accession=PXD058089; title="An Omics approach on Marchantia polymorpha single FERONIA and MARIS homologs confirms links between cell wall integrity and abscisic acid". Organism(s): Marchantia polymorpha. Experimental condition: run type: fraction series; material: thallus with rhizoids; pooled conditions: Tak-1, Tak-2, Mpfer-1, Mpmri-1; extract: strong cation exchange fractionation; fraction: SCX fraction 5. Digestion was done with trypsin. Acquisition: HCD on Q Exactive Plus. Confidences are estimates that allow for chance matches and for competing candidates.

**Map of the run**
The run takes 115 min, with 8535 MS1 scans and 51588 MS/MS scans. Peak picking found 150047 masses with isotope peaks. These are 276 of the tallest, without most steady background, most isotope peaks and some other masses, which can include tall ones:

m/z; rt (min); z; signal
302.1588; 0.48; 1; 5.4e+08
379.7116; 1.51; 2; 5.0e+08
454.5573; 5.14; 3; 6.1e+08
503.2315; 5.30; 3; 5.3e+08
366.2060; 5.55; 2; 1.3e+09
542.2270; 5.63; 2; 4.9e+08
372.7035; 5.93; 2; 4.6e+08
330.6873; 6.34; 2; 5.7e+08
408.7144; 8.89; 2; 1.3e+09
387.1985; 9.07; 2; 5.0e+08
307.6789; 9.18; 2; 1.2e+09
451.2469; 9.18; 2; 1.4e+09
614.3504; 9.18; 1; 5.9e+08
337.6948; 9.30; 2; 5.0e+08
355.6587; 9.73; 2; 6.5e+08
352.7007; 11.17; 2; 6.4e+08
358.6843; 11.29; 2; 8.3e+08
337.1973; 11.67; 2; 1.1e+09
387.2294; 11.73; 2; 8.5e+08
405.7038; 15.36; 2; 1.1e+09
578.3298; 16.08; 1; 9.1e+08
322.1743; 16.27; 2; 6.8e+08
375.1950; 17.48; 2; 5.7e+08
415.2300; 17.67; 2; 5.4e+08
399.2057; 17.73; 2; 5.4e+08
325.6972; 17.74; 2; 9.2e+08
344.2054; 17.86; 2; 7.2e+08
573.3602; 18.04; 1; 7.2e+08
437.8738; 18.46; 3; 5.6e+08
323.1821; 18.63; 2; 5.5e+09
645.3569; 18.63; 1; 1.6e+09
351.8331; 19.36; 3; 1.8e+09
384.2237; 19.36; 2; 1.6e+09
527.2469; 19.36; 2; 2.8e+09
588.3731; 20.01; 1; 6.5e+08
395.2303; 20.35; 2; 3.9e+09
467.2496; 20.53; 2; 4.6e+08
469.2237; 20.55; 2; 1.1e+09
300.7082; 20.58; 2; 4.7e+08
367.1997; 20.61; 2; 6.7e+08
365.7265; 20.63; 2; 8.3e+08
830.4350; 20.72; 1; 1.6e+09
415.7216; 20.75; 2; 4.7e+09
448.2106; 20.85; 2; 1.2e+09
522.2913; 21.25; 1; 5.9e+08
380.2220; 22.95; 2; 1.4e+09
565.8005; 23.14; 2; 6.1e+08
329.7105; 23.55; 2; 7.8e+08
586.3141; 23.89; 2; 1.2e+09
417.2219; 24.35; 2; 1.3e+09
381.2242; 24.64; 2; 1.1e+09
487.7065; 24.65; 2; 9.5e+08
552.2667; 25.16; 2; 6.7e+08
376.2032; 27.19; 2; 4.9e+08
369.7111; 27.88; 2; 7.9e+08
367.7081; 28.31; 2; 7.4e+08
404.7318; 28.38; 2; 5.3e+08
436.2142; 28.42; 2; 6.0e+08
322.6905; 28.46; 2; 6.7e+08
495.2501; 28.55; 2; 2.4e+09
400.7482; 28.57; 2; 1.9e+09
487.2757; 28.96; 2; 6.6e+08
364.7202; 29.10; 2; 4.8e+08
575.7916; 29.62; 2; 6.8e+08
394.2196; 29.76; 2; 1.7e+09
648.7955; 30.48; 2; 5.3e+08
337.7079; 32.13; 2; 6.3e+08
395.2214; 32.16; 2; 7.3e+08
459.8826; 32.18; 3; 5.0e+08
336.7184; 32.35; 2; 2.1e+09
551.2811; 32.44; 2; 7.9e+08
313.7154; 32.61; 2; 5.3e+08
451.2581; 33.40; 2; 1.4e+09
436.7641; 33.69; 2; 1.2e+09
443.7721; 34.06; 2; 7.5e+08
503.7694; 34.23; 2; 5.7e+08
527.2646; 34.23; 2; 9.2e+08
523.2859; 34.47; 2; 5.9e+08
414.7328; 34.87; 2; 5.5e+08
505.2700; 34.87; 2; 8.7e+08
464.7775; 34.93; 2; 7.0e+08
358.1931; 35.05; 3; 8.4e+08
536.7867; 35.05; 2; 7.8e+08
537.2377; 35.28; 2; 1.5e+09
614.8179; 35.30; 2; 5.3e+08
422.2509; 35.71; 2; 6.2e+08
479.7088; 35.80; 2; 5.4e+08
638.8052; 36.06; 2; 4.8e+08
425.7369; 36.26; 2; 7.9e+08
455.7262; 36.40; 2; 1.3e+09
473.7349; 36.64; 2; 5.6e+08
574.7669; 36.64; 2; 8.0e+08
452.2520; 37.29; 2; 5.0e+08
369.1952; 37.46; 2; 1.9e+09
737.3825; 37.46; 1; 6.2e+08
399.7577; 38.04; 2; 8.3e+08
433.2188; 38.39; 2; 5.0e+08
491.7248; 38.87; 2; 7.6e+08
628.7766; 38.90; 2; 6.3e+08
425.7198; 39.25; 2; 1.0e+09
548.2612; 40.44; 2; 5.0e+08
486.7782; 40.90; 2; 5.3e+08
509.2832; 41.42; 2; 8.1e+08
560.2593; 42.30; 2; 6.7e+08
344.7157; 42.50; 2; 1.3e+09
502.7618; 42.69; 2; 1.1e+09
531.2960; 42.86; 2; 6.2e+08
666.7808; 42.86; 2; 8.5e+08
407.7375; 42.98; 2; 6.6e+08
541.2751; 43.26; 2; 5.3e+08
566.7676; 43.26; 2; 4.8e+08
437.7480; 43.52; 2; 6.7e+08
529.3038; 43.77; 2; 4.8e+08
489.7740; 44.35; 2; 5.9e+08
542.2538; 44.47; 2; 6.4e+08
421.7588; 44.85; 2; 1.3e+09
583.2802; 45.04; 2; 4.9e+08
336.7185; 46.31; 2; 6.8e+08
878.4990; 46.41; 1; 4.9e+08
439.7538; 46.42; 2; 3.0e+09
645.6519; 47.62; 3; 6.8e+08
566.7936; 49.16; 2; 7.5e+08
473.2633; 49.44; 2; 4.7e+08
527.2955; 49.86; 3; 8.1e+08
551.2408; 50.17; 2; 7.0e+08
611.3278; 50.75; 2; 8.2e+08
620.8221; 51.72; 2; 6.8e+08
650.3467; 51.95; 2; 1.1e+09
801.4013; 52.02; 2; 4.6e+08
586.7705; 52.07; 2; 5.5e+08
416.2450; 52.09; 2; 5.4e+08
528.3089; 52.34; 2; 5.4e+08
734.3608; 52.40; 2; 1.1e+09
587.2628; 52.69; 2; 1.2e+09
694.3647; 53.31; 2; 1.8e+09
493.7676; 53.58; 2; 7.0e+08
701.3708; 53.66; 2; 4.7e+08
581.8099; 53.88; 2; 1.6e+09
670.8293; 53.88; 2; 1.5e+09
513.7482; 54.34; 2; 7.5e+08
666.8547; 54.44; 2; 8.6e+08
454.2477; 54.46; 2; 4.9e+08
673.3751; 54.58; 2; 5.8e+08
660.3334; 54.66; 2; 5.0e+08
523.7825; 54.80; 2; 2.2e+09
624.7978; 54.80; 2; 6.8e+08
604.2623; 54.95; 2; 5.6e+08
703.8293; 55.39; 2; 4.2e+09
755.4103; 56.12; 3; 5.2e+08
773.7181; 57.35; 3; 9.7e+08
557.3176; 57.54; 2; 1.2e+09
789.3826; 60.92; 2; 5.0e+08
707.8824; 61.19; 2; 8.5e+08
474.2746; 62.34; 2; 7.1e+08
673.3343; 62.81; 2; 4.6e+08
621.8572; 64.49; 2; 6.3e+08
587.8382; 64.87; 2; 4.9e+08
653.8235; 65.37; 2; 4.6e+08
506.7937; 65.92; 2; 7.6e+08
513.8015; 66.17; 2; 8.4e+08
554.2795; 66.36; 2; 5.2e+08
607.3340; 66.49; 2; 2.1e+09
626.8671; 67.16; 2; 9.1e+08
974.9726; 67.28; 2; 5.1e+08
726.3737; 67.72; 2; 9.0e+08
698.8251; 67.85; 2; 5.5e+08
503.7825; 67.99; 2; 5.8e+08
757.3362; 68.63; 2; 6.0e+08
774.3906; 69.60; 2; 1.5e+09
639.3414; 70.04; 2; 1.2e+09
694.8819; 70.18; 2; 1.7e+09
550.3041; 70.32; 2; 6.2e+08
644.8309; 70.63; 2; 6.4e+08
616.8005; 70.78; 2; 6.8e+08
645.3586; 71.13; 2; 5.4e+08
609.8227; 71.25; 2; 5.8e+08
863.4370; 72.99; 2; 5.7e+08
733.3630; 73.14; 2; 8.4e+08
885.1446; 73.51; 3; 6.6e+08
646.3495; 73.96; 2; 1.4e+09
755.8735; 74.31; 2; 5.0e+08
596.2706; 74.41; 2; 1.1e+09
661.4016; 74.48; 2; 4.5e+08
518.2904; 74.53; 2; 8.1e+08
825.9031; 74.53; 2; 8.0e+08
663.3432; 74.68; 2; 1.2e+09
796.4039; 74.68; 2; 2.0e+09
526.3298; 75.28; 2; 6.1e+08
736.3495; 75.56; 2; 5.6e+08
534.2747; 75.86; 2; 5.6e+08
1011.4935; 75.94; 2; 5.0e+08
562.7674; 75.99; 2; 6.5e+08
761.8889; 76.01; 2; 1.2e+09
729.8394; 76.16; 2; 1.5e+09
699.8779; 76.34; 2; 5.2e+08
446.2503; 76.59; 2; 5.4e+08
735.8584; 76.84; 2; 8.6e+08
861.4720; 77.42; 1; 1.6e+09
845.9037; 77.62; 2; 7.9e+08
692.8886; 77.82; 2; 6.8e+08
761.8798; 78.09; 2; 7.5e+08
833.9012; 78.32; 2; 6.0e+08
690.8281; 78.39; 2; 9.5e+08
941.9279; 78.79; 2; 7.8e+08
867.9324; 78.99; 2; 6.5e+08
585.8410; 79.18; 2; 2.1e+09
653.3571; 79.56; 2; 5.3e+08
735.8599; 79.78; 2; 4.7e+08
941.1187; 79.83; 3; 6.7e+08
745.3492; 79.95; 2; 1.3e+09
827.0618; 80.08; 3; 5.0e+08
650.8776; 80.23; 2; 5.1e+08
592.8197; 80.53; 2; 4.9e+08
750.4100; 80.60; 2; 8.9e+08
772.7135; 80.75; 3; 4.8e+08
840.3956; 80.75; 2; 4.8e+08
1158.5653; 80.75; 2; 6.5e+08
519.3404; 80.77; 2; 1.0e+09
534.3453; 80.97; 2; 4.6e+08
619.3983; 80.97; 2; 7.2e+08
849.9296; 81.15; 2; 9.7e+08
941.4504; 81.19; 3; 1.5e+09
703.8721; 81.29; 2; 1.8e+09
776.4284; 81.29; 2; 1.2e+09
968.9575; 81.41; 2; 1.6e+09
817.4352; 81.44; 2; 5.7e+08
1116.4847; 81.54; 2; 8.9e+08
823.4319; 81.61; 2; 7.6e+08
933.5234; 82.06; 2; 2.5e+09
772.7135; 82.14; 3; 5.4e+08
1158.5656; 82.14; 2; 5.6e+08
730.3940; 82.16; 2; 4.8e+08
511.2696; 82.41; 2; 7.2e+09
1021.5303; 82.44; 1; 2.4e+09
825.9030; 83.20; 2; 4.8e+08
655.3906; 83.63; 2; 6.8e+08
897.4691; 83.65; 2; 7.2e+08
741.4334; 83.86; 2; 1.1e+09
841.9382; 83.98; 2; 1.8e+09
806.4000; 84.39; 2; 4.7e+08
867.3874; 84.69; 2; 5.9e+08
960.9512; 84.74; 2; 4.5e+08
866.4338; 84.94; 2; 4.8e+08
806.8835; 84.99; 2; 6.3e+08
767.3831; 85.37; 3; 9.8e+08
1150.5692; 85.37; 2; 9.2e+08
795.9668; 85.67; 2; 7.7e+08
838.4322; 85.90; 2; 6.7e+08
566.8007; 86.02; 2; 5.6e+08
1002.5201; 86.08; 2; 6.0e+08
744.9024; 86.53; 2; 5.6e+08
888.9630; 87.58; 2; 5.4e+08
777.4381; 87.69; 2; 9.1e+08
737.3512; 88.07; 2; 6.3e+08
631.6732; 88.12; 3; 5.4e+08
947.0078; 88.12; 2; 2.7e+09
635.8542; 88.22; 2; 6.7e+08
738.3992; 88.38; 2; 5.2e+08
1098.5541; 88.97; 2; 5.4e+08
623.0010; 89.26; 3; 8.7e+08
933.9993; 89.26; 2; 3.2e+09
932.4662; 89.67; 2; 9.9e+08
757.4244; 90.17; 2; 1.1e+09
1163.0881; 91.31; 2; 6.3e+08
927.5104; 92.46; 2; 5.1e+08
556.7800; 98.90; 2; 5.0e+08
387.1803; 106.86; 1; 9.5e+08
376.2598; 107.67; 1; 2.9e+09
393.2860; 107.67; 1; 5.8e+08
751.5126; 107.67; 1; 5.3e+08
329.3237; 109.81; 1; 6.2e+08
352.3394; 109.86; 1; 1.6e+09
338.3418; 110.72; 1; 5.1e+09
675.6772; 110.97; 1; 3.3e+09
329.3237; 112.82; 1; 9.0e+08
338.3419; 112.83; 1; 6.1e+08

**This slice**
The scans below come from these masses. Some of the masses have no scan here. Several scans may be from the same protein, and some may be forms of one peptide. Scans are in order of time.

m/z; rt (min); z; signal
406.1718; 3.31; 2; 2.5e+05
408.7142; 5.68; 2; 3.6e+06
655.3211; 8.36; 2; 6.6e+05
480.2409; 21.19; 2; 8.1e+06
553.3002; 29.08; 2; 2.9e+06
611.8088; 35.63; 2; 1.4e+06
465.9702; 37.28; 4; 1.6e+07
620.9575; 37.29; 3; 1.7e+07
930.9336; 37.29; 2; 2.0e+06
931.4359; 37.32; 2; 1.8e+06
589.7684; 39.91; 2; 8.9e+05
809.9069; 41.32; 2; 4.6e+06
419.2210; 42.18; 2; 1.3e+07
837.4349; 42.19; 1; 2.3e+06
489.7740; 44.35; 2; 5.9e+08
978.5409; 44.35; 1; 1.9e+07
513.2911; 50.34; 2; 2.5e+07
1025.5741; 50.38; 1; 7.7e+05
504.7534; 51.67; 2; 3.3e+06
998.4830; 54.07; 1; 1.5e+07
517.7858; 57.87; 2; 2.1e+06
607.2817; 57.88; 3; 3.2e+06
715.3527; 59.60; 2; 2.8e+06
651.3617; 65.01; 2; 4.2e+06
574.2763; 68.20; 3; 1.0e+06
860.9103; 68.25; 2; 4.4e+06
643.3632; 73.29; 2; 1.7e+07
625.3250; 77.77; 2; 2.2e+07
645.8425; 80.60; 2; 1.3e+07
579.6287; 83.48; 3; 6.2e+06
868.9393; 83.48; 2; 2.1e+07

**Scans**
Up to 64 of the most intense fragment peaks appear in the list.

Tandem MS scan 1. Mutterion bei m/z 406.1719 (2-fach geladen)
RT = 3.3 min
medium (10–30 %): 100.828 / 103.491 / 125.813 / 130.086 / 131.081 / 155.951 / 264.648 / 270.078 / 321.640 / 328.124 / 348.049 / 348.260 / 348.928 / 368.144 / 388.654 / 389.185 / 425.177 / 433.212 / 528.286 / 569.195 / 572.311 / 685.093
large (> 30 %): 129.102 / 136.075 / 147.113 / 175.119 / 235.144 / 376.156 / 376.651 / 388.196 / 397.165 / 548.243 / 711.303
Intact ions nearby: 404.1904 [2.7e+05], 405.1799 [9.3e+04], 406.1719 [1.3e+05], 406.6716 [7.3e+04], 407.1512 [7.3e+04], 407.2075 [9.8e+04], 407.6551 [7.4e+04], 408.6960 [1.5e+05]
ID: not identified

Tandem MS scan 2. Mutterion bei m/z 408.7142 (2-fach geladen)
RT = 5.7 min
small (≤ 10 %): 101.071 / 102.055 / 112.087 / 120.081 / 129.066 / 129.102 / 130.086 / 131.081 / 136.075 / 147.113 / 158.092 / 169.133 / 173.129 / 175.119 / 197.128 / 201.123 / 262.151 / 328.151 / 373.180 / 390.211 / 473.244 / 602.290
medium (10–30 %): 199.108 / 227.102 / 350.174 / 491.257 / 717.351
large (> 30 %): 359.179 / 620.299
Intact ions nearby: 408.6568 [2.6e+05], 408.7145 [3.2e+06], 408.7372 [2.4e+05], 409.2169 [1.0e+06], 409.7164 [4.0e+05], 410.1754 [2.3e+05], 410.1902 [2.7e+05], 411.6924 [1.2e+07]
ID: VPETQSR [confident]
Fragment matches:
mz,ion
175.119,y1
262.151,y2
390.211,y3
491.257,y4
620.299,y5
717.351,y6
359.179,y6^2
197.128,b2
158.092,y1-NH3
373.180,y3-NH3
473.244,y4-H2O
602.290,y5-H2O
350.174,y6-H2O^2
169.133,a2
199.108,internal PE-CO
227.102,internal PE
328.151,internal PET
101.071,imm. Q
102.055,imm. E
112.087,imm. R-NH3

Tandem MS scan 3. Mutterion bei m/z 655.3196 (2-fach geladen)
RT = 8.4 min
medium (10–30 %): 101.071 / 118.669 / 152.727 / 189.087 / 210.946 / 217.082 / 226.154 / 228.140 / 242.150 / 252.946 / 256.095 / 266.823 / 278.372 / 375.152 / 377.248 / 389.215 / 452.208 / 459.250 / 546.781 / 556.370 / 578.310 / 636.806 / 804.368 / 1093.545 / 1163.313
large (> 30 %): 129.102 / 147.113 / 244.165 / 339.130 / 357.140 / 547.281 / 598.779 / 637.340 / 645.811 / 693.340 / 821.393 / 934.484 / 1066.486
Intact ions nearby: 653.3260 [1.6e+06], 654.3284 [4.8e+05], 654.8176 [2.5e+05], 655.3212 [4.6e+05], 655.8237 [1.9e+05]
ID: ESGTLQDESSKK via the M+1 peak [confident]
Fragment matches:
mz,ion
147.113,y1
578.310,y5
693.340,y6
821.393,y7
934.484,y8
546.781,y10^2
217.082,b2
375.152,b4
129.102,y1-H2O
804.368,y7-NH3
256.095,b3-H2O
357.140,b4-H2O
189.087,a2
645.811,prec-H2O^2
242.150,internal LQ
101.071,imm. Q
547.281,y10^2 isotope

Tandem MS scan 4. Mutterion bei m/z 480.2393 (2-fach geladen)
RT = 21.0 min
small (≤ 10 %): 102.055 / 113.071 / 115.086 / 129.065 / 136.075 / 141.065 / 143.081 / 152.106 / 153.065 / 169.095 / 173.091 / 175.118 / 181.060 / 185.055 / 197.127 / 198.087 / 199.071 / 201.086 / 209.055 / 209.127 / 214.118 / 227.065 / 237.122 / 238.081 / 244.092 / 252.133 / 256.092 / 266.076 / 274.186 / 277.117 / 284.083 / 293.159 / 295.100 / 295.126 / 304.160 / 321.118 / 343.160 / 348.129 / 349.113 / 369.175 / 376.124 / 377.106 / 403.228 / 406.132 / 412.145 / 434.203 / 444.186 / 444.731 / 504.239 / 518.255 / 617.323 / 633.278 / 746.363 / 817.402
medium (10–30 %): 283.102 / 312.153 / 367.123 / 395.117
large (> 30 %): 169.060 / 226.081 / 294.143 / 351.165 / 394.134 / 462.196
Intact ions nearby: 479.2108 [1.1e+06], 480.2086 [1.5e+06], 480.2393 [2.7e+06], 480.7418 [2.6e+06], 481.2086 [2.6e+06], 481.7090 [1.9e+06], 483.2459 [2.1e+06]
ID: AAAEIAEER [likely]
Fragment matches:
mz,ion
175.118,y1
304.160,y2
504.239,y4
617.323,y5
746.363,y6
817.402,y7
143.081,b2
214.118,b3
343.160,b4
115.086,a2
102.055,imm. E

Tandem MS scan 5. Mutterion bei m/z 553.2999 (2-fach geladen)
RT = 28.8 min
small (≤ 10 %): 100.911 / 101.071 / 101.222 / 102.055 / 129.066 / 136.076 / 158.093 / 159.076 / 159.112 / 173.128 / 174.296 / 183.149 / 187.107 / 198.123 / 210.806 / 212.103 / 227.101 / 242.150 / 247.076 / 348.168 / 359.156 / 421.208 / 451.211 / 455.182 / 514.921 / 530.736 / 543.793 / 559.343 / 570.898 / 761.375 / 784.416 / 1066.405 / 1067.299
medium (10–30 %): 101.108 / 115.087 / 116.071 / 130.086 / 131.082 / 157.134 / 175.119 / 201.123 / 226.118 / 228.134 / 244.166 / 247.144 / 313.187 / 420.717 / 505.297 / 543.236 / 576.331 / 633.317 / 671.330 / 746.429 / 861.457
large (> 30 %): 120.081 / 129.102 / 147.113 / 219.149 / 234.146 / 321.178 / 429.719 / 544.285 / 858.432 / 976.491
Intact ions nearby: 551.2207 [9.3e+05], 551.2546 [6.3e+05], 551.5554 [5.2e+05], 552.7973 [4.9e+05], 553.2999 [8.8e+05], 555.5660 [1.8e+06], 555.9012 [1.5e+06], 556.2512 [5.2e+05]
ID: not identified

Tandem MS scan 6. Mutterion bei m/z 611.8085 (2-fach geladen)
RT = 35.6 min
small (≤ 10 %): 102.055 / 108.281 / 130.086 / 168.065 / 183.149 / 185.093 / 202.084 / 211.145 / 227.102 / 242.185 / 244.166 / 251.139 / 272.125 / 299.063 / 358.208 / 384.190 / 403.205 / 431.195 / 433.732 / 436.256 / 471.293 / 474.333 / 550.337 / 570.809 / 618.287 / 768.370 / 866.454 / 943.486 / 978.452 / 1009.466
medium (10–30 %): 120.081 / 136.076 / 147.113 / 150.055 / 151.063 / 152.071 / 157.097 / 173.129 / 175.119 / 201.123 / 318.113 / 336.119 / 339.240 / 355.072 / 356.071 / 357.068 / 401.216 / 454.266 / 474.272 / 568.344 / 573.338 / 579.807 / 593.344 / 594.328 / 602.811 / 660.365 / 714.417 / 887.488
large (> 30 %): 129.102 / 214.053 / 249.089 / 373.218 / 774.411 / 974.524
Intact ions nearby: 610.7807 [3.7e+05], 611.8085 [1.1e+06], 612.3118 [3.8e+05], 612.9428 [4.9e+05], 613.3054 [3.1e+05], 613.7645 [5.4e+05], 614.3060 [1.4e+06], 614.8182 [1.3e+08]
ID: TM(ox)SLNSVTPTR [confident]
Fragment matches:
mz,ion
175.119,y1
373.218,y3
474.272,y4
573.338,y5
660.365,y6
774.411,y7
887.488,y8
974.524,y9
249.089,b2
336.119,b3
185.093,b2-CH4SO
272.125,b3-CH4SO
318.113,b3-H2O
431.195,b4-H2O
579.807,prec-CH4SO^2
602.811,prec-H2O^2
173.129,internal SL-CO
201.123,internal SL
202.084,internal NS

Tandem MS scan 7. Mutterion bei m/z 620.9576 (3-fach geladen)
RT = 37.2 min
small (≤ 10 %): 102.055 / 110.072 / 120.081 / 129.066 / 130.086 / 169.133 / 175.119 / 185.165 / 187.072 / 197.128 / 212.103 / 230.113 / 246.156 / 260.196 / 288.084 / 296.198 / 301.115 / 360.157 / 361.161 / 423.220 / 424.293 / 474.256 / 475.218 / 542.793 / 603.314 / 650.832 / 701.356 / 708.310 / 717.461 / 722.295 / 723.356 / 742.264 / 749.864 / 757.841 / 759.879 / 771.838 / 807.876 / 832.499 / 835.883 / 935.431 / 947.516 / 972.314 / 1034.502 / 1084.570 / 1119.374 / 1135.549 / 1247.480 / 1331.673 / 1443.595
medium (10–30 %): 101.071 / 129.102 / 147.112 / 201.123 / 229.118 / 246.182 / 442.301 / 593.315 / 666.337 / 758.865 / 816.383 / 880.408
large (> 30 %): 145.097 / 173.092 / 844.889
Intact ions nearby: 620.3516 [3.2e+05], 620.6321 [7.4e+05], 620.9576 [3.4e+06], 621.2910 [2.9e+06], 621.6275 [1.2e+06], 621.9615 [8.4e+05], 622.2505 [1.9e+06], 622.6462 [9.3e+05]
ID: TAGDDTDTHDDFKPVVK [confident]
Fragment matches:
mz,ion
147.112,y1
246.182,y2
442.301,y4
717.461,y6
832.499,y7
947.516,y8
474.256,y8^2
1084.570,y9
542.793,y9^2
593.315,y10^2
650.832,y11^2
701.356,y12^2
758.865,y13^2
816.383,y14^2
844.889,y15^2
880.408,y16^2
173.092,b2
230.113,b3
129.102,y1-H2O
130.086,y1-NH3
424.293,y4-H2O
749.864,y13-H2O^2
807.876,y14-NH3^2
835.883,y15-H2O^2
212.103,b3-H2O
145.097,a2
101.071,internal AG-CO
129.066,internal AG
169.133,internal PV-CO
197.128,internal PV
288.084,internal GDD
296.198,internal PVV
110.072,imm. H
120.081,imm. F

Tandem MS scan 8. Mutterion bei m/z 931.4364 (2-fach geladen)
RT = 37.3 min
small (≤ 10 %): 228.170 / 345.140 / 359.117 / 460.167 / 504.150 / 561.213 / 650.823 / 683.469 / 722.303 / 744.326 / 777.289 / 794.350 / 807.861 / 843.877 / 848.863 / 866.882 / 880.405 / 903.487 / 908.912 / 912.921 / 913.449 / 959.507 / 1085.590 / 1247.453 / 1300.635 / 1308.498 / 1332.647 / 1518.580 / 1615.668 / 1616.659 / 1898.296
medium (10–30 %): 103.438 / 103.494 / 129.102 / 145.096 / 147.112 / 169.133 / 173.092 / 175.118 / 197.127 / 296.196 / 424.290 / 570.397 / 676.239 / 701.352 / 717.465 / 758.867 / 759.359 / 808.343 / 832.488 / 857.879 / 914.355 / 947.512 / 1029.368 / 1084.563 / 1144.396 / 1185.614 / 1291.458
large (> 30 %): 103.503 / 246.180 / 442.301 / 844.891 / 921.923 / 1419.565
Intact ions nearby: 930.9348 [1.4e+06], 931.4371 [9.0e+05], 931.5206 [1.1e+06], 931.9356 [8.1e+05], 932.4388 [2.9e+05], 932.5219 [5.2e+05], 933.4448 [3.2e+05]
ID: TAGDDTDTHDDFKPVVK via the M+1 peak [confident]
Fragment matches:
mz,ion
147.112,y1
246.180,y2
442.301,y4
570.397,y5
717.465,y6
832.488,y7
947.512,y8
1084.563,y9
1185.614,y10
1300.635,y11
650.823,y11^2
701.352,y12^2
758.867,y13^2
844.891,y15^2
880.405,y16^2
173.092,b2
345.140,b4
460.167,b5
561.213,b6
676.239,b7
777.289,b8
914.355,b9
1029.368,b10
1144.396,b11
1291.458,b12
1419.565,b13
1615.668,b15
808.343,b15^2
857.879,b16^2
129.102,y1-H2O
228.170,y2-H2O
424.290,y4-H2O
807.861,y14-NH3^2
848.863,b16-H2O^2
145.096,a2
921.923,prec-H2O^2
169.133,internal PV-CO
197.127,internal PV
296.196,internal PVV
359.117,internal AGDD
1616.659,b15 isotope

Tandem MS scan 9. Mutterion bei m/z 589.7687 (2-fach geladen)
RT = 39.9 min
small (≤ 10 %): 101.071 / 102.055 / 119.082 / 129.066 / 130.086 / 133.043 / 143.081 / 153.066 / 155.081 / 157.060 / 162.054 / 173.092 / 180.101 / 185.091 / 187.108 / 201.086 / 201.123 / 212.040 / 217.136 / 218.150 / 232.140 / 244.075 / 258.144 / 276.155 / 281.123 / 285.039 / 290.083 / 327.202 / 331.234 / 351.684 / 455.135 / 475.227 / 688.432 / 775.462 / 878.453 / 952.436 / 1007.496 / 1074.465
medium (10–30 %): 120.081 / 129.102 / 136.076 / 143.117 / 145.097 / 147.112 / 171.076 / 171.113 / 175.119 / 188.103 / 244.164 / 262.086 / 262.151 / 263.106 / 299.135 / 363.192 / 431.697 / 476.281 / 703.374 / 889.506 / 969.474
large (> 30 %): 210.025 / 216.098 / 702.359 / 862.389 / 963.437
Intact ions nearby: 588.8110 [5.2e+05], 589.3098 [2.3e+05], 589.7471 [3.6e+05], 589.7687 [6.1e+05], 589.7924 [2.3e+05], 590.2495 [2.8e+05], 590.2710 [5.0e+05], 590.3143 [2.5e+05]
ID: NTTC(cam)PELMGR [probable]
Fragment matches:
mz,ion
175.119,y1
232.140,y2
702.359,y6
351.684,y6^2
862.389,y7
431.697,y7^2
963.437,y8
216.098,b2
299.135,b3-H2O
188.103,a2
102.055,imm. E
133.043,imm. C(cam)
Further peaks fit a co-eluting peptide: EC(cam)NSVIISTR [z=2] - y4 476.281, y6 688.432, y7 775.462, y8 889.506

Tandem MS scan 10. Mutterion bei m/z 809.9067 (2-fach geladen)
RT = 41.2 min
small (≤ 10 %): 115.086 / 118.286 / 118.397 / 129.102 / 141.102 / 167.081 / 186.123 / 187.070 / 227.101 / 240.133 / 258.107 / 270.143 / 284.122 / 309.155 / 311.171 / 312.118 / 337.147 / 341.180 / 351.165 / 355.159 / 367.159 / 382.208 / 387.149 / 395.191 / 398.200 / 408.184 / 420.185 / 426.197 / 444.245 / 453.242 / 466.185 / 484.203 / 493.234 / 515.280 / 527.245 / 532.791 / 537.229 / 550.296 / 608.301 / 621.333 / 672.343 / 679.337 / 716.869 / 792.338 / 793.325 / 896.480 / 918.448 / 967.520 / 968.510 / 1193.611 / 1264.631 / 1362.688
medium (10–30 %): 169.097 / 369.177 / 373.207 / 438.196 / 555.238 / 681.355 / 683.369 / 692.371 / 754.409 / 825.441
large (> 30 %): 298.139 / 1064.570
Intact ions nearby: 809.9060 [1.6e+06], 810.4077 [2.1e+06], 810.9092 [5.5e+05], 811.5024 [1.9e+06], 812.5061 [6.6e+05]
ID: ADAPAEPAAAAPAAAPEK [confident]
Fragment matches:
mz,ion
373.207,y3
444.245,y4
515.280,y5
683.369,y7
754.409,y8
825.441,y9
896.480,y10
967.520,y11
1064.570,y12
532.791,y12^2
1193.611,y13
681.355,y15^2
716.869,y16^2
187.070,b2
258.107,b3
355.159,b4
426.197,b5
555.238,b6
129.102,y1-H2O
672.343,y15-H2O^2
337.147,b4-H2O
408.184,b5-H2O
537.229,b6-H2O
398.200,a5
527.245,a6
141.102,internal AP-CO
169.097,internal AP
227.101,internal EP
240.133,internal APA
284.122,internal DAP
298.139,internal PAE
311.171,internal PAAA
369.177,internal APAE
382.208,internal PAAAA
395.191,internal PAEP

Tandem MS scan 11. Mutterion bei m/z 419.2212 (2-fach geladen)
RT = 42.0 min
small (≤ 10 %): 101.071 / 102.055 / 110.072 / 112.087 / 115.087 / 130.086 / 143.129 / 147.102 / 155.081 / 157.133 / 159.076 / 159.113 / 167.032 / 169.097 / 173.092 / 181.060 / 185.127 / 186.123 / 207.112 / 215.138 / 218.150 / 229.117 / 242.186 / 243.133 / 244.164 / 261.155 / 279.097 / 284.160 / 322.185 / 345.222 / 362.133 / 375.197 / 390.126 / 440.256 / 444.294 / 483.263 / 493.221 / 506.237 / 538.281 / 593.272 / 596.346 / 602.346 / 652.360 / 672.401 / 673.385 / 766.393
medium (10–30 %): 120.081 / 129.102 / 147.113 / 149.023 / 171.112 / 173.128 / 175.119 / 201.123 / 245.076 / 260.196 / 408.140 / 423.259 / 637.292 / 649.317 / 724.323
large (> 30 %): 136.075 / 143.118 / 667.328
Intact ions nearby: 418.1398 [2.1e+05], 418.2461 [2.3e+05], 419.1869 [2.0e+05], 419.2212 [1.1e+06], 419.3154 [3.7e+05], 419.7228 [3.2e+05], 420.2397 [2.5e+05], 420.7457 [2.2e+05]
ID: AVEDYIK [confident]
Fragment matches:
mz,ion
147.113,y1
260.196,y2
423.259,y3
538.281,y4
667.328,y5
766.393,y6
171.112,b2
129.102,y1-H2O
130.086,y1-NH3
242.186,y2-H2O
649.317,y5-H2O
143.118,a2
201.123,internal VE-CO
229.117,internal VE
245.076,internal ED
279.097,internal DY
390.126,internal EDY-H2O
408.140,internal EDY
102.055,imm. E
136.075,imm. Y

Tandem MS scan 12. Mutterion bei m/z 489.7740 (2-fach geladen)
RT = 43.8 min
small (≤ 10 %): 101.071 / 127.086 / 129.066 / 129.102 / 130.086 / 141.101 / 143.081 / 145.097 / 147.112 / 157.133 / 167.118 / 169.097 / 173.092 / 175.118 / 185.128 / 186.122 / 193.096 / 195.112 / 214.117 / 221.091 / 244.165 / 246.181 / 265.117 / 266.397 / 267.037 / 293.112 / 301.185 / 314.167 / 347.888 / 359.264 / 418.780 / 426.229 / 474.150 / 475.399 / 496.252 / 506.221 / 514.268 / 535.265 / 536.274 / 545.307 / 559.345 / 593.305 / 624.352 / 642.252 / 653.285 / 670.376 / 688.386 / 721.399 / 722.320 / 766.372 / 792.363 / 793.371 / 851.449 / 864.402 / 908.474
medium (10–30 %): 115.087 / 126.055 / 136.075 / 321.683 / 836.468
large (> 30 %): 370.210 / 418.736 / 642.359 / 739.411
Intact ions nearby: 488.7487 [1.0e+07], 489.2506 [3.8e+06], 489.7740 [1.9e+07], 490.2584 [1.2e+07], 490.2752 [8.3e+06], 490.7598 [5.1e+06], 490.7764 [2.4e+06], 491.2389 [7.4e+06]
ID: AAPPPPFGPK [confident]
Fragment matches:
mz,ion
147.112,y1
244.165,y2
301.185,y3
545.307,y5
642.359,y6
321.683,y6^2
739.411,y7
370.210,y7^2
836.468,y8
418.736,y8^2
143.081,b2
129.102,y1-H2O
130.086,y1-NH3
115.087,a2
141.101,internal AP-CO
167.118,internal PP-CO
169.097,internal AP
195.112,internal PP
496.252,internal PPPFG
593.305,internal PPPPFG

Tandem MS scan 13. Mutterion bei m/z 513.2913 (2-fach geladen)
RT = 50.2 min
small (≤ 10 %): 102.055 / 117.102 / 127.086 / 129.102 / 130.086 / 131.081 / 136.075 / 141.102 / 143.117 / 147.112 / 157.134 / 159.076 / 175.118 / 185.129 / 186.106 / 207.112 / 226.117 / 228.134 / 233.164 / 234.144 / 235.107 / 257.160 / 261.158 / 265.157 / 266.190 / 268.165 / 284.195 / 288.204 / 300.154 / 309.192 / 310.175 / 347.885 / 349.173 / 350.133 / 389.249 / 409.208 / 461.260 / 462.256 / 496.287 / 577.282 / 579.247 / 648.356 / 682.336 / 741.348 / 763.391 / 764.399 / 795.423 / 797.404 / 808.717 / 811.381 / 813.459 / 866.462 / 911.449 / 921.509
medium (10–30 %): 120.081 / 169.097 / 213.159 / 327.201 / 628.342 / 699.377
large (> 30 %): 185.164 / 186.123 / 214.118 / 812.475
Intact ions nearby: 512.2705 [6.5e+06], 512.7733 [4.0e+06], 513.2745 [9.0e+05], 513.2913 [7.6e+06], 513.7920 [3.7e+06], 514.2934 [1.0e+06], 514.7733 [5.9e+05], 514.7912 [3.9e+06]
ID: NVLADPQLR [confident]
Fragment matches:
mz,ion
175.118,y1
288.204,y2
257.160,y4^2
628.342,y5
699.377,y6
214.118,b2
327.201,b3
496.287,y4-NH3
795.423,y7-NH3
309.192,b3-H2O
310.175,b3-NH3
186.123,a2
157.134,internal LA-CO
185.129,internal LA
226.117,internal PQ
300.154,internal LAD
Further peaks fit a co-eluting peptide: LVAYDLDSK [z=2] - y1 147.112, b2 213.159, y2 234.144, b3 284.195, y3 349.173, y4 462.256, y5 577.282, y7 811.381

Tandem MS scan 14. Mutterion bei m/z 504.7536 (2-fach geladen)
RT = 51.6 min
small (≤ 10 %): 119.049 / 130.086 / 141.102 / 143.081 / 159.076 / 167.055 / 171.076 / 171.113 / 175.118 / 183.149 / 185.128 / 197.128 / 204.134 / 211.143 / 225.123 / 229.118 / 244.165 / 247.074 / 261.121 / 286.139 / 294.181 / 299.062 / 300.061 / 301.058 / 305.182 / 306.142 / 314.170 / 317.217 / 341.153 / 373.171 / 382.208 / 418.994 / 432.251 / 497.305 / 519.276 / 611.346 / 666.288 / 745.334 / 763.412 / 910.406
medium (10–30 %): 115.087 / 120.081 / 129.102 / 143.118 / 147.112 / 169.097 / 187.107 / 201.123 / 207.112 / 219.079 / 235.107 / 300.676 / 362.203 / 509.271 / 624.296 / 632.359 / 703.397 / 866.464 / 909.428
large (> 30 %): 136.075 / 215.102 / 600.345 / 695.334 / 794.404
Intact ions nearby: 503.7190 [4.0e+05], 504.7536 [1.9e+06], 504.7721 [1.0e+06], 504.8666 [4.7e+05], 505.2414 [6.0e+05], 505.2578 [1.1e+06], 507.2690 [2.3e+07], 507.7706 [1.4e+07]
ID: VDVADFGTGK [confident]
Fragment matches:
mz,ion
147.112,y1
204.134,y2
305.182,y3
362.203,y4
509.271,y5
624.296,y6
695.334,y7
794.404,y8
909.428,y9
215.102,b2
314.170,b3
129.102,y1-H2O
130.086,y1-NH3
187.107,a2
286.139,internal DVA
306.142,internal FGT
120.081,imm. F

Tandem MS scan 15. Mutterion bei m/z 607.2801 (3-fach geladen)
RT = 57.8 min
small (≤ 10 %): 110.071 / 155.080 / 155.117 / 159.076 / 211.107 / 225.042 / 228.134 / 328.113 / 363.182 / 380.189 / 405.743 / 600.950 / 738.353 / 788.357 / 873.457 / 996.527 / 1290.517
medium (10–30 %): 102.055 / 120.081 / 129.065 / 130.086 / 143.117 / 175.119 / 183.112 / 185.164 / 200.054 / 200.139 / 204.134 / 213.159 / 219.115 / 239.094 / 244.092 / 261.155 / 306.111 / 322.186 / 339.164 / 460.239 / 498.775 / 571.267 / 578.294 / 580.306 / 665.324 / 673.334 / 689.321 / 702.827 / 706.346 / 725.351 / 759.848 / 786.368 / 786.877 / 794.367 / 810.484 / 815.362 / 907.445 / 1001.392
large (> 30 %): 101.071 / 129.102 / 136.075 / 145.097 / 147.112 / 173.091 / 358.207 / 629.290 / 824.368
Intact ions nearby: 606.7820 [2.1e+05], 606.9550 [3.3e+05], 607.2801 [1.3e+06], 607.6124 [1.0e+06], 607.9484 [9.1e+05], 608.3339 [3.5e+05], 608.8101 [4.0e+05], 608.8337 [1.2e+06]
ID: no confident match

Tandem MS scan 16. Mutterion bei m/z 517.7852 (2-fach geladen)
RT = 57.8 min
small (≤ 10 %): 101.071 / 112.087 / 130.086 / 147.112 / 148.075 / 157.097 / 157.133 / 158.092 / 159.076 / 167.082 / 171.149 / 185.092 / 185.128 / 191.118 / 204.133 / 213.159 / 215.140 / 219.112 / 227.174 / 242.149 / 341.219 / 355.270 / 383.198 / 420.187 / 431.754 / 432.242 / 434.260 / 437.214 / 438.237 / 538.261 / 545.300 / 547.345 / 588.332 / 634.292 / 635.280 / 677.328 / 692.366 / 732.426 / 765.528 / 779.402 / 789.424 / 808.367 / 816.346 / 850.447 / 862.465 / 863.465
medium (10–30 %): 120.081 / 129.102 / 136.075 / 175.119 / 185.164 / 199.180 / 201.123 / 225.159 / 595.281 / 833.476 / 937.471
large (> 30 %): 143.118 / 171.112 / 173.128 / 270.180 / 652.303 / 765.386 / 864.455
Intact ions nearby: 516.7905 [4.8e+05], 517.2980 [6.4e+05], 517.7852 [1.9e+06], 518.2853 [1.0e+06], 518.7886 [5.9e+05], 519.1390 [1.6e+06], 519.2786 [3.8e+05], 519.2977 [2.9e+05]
ID: AVVLGGTFDR [confident]
Fragment matches:
mz,ion
175.119,y1
437.214,y3
538.261,y4
595.281,y5
652.303,y6
765.386,y7
383.198,y7^2
864.455,y8
171.112,b2
270.180,b3
158.092,y1-NH3
420.187,y3-NH3
634.292,y6-H2O
635.280,y6-NH3
143.118,a2
159.076,internal GT
185.164,internal VL-CO
213.159,internal VL
112.087,imm. R-NH3
120.081,imm. F
Further peaks fit a co-eluting peptide: SLTGQLSSLK [z=2] - y1 147.112, b2 201.123, y4 434.260, y5 547.345, y7 732.426, y8 833.476

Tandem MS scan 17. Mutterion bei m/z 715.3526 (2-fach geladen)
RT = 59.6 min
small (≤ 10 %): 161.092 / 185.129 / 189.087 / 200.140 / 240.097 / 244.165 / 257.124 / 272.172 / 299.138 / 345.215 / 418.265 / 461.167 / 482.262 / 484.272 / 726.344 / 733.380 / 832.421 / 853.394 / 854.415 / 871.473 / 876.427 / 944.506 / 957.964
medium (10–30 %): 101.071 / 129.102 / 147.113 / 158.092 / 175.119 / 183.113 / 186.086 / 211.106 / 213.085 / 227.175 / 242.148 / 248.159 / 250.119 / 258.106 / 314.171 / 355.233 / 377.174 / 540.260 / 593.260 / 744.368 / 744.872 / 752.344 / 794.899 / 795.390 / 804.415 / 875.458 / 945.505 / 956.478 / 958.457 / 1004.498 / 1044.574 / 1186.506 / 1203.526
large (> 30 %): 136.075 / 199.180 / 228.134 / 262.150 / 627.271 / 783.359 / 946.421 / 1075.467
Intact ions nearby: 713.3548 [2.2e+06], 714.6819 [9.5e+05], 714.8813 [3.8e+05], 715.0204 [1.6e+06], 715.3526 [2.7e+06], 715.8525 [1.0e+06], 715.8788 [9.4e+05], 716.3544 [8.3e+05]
ID: ILQEYGVSYN(deam)SR [confident]
Fragment matches:
mz,ion
175.119,y1
262.150,y2
377.174,y3
627.271,y5
726.344,y6
783.359,y7
946.421,y8
1075.467,y9
1203.526,y10
227.175,b2
355.233,b3
484.272,b4
158.092,y1-NH3
1186.506,y10-NH3
593.260,y10-H2O^2
199.180,a2
240.097,internal QE-H2O
242.148,internal LQ
258.106,internal QE
101.071,imm. Q
136.075,imm. Y

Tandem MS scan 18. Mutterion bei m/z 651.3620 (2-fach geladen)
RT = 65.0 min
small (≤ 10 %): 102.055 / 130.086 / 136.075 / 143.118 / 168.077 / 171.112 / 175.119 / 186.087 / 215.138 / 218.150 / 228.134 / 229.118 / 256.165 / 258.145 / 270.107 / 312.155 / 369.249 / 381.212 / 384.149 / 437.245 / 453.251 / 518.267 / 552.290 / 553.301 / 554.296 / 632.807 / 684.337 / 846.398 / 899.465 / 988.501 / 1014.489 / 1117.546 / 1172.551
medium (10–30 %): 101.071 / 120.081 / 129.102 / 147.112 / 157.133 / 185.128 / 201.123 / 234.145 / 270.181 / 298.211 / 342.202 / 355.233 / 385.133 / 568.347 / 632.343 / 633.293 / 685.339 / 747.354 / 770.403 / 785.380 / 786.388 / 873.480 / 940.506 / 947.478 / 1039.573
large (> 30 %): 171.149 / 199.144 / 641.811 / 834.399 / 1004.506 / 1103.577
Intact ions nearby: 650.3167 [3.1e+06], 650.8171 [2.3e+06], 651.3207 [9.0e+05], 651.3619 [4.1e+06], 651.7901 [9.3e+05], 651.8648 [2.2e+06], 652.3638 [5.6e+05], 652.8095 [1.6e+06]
ID: VVVGISDGPM(ox)LAK [confident]
Fragment matches:
mz,ion
147.112,y1
218.150,y2
632.343,y6
834.399,y8
947.478,y9
1004.506,y10
1103.577,y11
552.290,y11^2
199.144,b2
298.211,b3
355.233,b4
129.102,y1-H2O
130.086,y1-NH3
201.123,y2-NH3
568.347,y6-CH4SO
770.403,y8-CH4SO
940.506,y10-CH4SO
1039.573,y11-CH4SO
171.149,a2
143.118,internal GI-CO
157.133,internal LA-CO
171.112,internal GI
185.128,internal LA
256.165,internal VVG
258.145,internal GIS
270.107,internal DGP
270.181,internal VGI
369.249,internal VVGI
Further peaks fit a co-eluting peptide: QGTDLTMTAFSK [z=2] - b2 186.087, y2 234.145, y3 381.212, y5 553.301, y6 684.337, y7 785.380

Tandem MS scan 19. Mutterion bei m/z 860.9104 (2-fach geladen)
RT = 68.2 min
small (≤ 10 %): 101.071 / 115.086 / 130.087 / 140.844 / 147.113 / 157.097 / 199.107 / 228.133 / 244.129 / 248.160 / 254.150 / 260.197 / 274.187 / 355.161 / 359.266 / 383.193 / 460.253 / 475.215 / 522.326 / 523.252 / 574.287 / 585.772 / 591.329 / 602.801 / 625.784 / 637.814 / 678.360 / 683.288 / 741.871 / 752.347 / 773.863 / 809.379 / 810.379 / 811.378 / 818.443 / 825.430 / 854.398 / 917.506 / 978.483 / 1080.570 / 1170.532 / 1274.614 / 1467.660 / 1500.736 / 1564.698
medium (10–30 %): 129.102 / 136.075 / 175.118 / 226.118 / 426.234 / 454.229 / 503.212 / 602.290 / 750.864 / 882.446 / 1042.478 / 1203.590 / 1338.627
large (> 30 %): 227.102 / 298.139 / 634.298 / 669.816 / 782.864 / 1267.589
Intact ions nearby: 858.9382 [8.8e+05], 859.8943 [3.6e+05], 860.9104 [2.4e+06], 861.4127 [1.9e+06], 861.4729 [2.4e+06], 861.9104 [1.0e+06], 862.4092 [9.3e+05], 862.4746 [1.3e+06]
ID: GVPEAPQC(cam)GFSAM(ox)VVR [confident]
Fragment matches:
mz,ion
175.118,y1
274.187,y2
591.329,y5
678.360,y6
825.430,y7
882.446,y8
1042.478,y9
1170.532,y10
585.772,y10^2
1267.589,y11
634.298,y11^2
1338.627,y12
669.816,y12^2
1467.660,y13
782.864,y14^2
157.097,b2
254.150,b3
383.193,b4
454.229,b5
978.483,y9-CH4SO
1203.590,y11-CH4SO
625.784,y11-NH3^2
637.814,y12-CH4SO^2
750.864,y14-CH4SO^2
773.863,y14-H2O^2
129.102,a2
426.234,a5
199.107,internal PE-CO
226.118,internal PQ
227.102,internal PE
298.139,internal PEA
523.252,internal PEAPQ
101.071,imm. Q

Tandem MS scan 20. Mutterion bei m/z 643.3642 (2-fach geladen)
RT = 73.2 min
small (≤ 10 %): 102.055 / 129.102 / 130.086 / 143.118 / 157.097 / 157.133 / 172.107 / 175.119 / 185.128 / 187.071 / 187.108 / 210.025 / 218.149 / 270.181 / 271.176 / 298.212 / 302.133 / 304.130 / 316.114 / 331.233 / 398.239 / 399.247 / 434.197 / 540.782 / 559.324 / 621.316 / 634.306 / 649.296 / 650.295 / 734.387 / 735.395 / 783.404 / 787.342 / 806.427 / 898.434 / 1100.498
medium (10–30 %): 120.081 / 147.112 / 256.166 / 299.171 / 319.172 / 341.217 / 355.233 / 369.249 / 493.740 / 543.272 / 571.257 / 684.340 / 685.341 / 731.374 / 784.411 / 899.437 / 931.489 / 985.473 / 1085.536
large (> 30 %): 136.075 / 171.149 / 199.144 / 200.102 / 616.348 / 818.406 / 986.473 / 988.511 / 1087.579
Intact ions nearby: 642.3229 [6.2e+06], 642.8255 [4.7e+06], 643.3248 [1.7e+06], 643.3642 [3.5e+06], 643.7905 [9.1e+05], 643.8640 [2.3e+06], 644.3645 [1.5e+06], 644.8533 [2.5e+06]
Relative to scan 18, the neutral mass is about 16.00 Da lighter. The peaks in common include that scan's b2, b3, b4, y1 and y2. Shifted by that mass: that scan's y6 to 616.348, y8 to 818.406, y9 to 931.489, y10 to 988.511, y11 to 1087.579.
ID: VVVGISDGPMLAK [confident]
Fragment matches:
mz,ion
147.112,y1
218.149,y2
331.233,y3
559.324,y5
616.348,y6
731.374,y7
818.406,y8
931.489,y9
988.511,y10
1087.579,y11
199.144,b2
298.212,b3
355.233,b4
129.102,y1-H2O
130.086,y1-NH3
171.149,a2
157.097,internal VG
157.133,internal LA-CO
185.128,internal LA
256.166,internal VVG
270.181,internal VGI
369.249,internal VVGI

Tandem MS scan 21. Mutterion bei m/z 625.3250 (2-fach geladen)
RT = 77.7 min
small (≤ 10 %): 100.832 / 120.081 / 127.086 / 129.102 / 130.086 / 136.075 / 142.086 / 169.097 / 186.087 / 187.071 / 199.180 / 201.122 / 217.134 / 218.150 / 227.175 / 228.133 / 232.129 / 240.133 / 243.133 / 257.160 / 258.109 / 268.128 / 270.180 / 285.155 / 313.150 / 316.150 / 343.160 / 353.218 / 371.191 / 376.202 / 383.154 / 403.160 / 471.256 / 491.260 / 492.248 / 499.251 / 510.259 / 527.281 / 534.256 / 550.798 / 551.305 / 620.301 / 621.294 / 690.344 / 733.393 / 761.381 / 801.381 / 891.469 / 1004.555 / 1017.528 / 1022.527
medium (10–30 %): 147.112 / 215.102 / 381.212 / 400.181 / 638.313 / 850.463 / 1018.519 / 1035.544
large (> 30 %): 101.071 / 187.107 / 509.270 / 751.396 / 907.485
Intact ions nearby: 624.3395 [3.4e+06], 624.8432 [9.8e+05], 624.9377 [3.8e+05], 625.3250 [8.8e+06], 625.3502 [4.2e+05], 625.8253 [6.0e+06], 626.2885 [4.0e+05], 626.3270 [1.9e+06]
ID: DVQGVLEQYAK [confident]
Fragment matches:
mz,ion
147.112,y1
218.150,y2
381.212,y3
509.270,y4
638.313,y5
751.396,y6
376.202,y6^2
850.463,y7
907.485,y8
1035.544,y9
215.102,b2
343.160,b3
400.181,b4
499.251,b5
129.102,y1-H2O
130.086,y1-NH3
201.122,y2-NH3
491.260,y4-H2O
492.248,y4-NH3
620.301,y5-H2O
733.393,y6-H2O
1017.528,y9-H2O
1018.519,y9-NH3
383.154,b4-NH3
187.107,a2
471.256,a5
186.087,internal QG
228.133,internal VQ
243.133,internal LE
258.109,internal EQ
270.180,internal GVL
285.155,internal VQG
371.191,internal LEQ
534.256,internal LEQY
101.071,imm. Q
136.075,imm. Y

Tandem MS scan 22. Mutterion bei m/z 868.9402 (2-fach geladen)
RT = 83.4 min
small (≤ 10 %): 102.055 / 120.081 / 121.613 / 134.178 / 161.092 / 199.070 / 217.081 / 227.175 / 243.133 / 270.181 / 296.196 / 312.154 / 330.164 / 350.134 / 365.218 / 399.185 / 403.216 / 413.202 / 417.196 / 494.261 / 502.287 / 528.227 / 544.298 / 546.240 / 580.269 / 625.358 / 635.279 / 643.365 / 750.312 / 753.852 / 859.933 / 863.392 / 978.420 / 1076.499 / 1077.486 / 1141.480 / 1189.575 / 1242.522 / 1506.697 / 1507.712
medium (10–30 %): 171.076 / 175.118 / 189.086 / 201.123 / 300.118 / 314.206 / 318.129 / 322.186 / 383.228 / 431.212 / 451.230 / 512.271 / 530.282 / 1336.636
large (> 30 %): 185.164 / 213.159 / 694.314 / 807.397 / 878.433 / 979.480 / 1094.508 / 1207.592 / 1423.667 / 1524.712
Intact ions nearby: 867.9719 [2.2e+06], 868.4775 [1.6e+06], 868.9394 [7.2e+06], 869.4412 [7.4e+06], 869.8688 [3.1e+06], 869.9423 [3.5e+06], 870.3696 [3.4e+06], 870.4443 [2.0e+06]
ID: IVTSEIDTALNEEFR [confident]
Fragment matches:
mz,ion
175.118,y1
322.186,y2
451.230,y3
580.269,y4
694.314,y5
807.397,y6
878.433,y7
979.480,y8
1094.508,y9
1207.592,y10
1336.636,y11
1423.667,y12
1524.712,y13
213.159,b2
314.206,b3
530.282,b5
643.365,b6
431.212,y7-NH3^2
1076.499,y9-H2O
1077.486,y9-NH3
1189.575,y10-H2O
1506.697,y13-H2O
753.852,y13-H2O^2
296.196,b3-H2O
383.228,b4-H2O
512.271,b5-H2O
625.358,b6-H2O
185.164,a2
502.287,a5
859.933,prec-H2O^2
161.092,internal TS-CO
171.076,internal TS-H2O
189.086,internal TS
199.070,internal SE-H2O
201.123,internal VT
217.081,internal SE
243.133,internal EI
300.118,internal TSE-H2O
312.154,internal SEI-H2O
318.129,internal TSE
330.164,internal SEI
417.196,internal VTSE
102.055,imm. E
120.081,imm. F
1507.712,y13-H2O isotope
Further peaks fit a co-eluting peptide: FSDFTYDLDAEMER [z=2] - b3 350.134, y5 635.279, y7 863.392, y8 978.420, y9 1141.480, y10 1242.522

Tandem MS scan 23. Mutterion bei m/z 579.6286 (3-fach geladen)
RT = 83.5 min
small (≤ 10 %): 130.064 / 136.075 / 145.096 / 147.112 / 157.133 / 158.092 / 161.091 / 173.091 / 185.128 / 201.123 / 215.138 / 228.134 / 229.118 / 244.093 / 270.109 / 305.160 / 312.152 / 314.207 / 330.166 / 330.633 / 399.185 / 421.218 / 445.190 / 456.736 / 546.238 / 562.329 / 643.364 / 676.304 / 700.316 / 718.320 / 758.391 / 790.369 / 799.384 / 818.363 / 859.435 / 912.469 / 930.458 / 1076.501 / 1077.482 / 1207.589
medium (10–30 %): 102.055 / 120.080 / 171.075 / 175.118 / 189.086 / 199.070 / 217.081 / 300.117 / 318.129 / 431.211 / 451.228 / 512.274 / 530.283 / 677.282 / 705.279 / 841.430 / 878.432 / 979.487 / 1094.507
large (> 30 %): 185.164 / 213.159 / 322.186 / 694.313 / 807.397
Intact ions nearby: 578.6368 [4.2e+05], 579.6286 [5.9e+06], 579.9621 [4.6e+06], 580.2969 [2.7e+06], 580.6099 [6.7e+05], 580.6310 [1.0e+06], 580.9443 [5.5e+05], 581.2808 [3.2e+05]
Same neutral mass as scan 22, in a different charge state and at about the same time. Shared peaks include scan 22's y2, y3, y5, y6, y7, y8, y9 and y10.
ID: IVTSEIDTALNEEFR [confident]
Fragment matches:
mz,ion
175.118,y1
322.186,y2
451.228,y3
694.313,y5
807.397,y6
878.432,y7
979.487,y8
1094.507,y9
1207.589,y10
213.159,b2
314.207,b3
530.283,b5
643.364,b6
758.391,b7
859.435,b8
158.092,y1-NH3
305.160,y2-NH3
676.304,y5-H2O
677.282,y5-NH3
790.369,y6-NH3
431.211,y7-NH3^2
1076.501,y9-H2O
1077.482,y9-NH3
512.274,b5-H2O
841.430,b8-H2O
912.469,b9-H2O
185.164,a2
145.096,internal TA-CO
157.133,internal AL-CO
161.091,internal TS-CO
171.075,internal TS-H2O
173.091,internal TA
185.128,internal AL
189.086,internal TS
199.070,internal SE-H2O
201.123,internal VT
217.081,internal SE
228.134,internal LN
229.118,internal ID
244.093,internal NE
300.117,internal TSE-H2O
312.152,internal SEI-H2O
318.129,internal TSE
330.166,internal SEI
445.190,internal SEID
102.055,imm. E
120.080,imm. F

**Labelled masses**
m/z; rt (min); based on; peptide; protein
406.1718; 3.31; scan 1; unknown; -
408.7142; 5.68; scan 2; VPETQSR; Uridine kinase (A0A176VNQ6)
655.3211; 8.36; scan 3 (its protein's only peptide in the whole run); ESGTLQDESSKK via the M+1 peak; Elongator complex protein 3 (A0A176W4J5) (rests on one peptide)
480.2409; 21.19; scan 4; AAAEIAEER (uncertain); Cytidyltransferase-like domain-containing protein (A0A176WQW0), if the peptide is right
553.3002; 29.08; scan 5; unknown; -
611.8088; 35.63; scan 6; TM(ox)SLNSVTPTR; Pentacotripeptide-repeat region of PRORP domain-containing protein (A0A176VYQ5)
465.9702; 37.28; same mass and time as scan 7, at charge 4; TAGDDTDTHDDFKPVVK; Glutaredoxin domain-containing protein (A0AAF6AZT5)
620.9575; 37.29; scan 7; TAGDDTDTHDDFKPVVK; Glutaredoxin domain-containing protein (A0AAF6AZT5)
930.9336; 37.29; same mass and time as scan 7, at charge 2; TAGDDTDTHDDFKPVVK; Glutaredoxin domain-containing protein (A0AAF6AZT5)
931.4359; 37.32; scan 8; TAGDDTDTHDDFKPVVK via the M+1 peak; Glutaredoxin domain-containing protein (A0AAF6AZT5)
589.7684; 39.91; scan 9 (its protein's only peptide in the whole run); NTTC(cam)PELMGR; Elongator complex protein 3 (A0A176W4J5) (rests on one peptide)
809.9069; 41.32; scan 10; ADAPAEPAAAAPAAAPEK; Uncharacterized protein (A0A176VDL0)
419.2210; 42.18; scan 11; AVEDYIK; Cytidyltransferase-like domain-containing protein (A0A176WQW0)
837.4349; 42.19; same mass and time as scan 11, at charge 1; AVEDYIK; Cytidyltransferase-like domain-containing protein (A0A176WQW0)
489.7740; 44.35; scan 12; AAPPPPFGPK; Uncharacterized protein (A0A176VDL0)
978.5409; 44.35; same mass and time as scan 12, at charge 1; AAPPPPFGPK; Uncharacterized protein (A0A176VDL0)
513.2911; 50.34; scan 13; NVLADPQLR; Glutaredoxin domain-containing protein (A0AAF6AZT5)
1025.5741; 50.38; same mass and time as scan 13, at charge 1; NVLADPQLR; Glutaredoxin domain-containing protein (A0AAF6AZT5)
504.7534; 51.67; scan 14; VDVADFGTGK; Pentacotripeptide-repeat region of PRORP domain-containing protein (A0A176VYQ5)
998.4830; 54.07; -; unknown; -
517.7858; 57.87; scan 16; AVVLGGTFDR; Cytidyltransferase-like domain-containing protein (A0A176WQW0)
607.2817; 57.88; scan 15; unknown; -
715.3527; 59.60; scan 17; ILQEYGVSYN(deam)SR; Glutaredoxin domain-containing protein (A0AAF6AZT5)
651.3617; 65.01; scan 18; VVVGISDGPM(ox)LAK; Cytidyltransferase-like domain-containing protein (A0A176WQW0)
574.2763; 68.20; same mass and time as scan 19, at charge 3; GVPEAPQC(cam)GFSAM(ox)VVR; Glutaredoxin domain-containing protein (A0AAF6AZT5)
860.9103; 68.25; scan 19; GVPEAPQC(cam)GFSAM(ox)VVR; Glutaredoxin domain-containing protein (A0AAF6AZT5)
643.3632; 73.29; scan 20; VVVGISDGPMLAK; Cytidyltransferase-like domain-containing protein (A0A176WQW0)
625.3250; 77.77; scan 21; DVQGVLEQYAK; Uridine kinase (A0A176VNQ6)
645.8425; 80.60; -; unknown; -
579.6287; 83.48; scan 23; IVTSEIDTALNEEFR; Uridine kinase (A0A176VNQ6)
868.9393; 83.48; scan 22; IVTSEIDTALNEEFR; Uridine kinase (A0A176VNQ6)

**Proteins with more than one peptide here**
- Scans 2, 21, 22 and 23: 3 peptides of Uridine kinase (AXG93_939s1120, A0A176VNQ6). These scans cover residues 194-204, 435-449 and 481-487 of its 533 residues.
- Scans 3 and 9: 2 peptides of Elongator complex protein 3 (AXG93_3309s1260, A0A176W4J5). These scans cover residues 10-21 and 486-495 of its 575 residues.
- Scans 6 and 14: 2 peptides of Pentacotripeptide-repeat region of PRORP domain-containing protein (AXG93_1712s1160, A0A176VYQ5). These scans cover residues 245-255 and 406-415 of its 424 residues.
- Scans 7, 8, 13, 17 and 19: 4 peptides of Glutaredoxin domain-containing protein (Mp_3g11750, A0AAF6AZT5). These scans cover residues 39-55 and 82-118 of its 170 residues.
- Scans 10 and 12: 2 peptides of Uncharacterized protein (AXG93_2899s1030, A0A176VDL0). These scans cover residues 46-73 of its 132 residues.
- Scans 11, 16, 18 and 20: 3 peptides of Cytidyltransferase-like domain-containing protein (AXG93_1864s1180, A0A176WQW0). These scans cover residues 27-36, 56-68 and 84-90 of its 225 residues. Scan 4 may belong here too.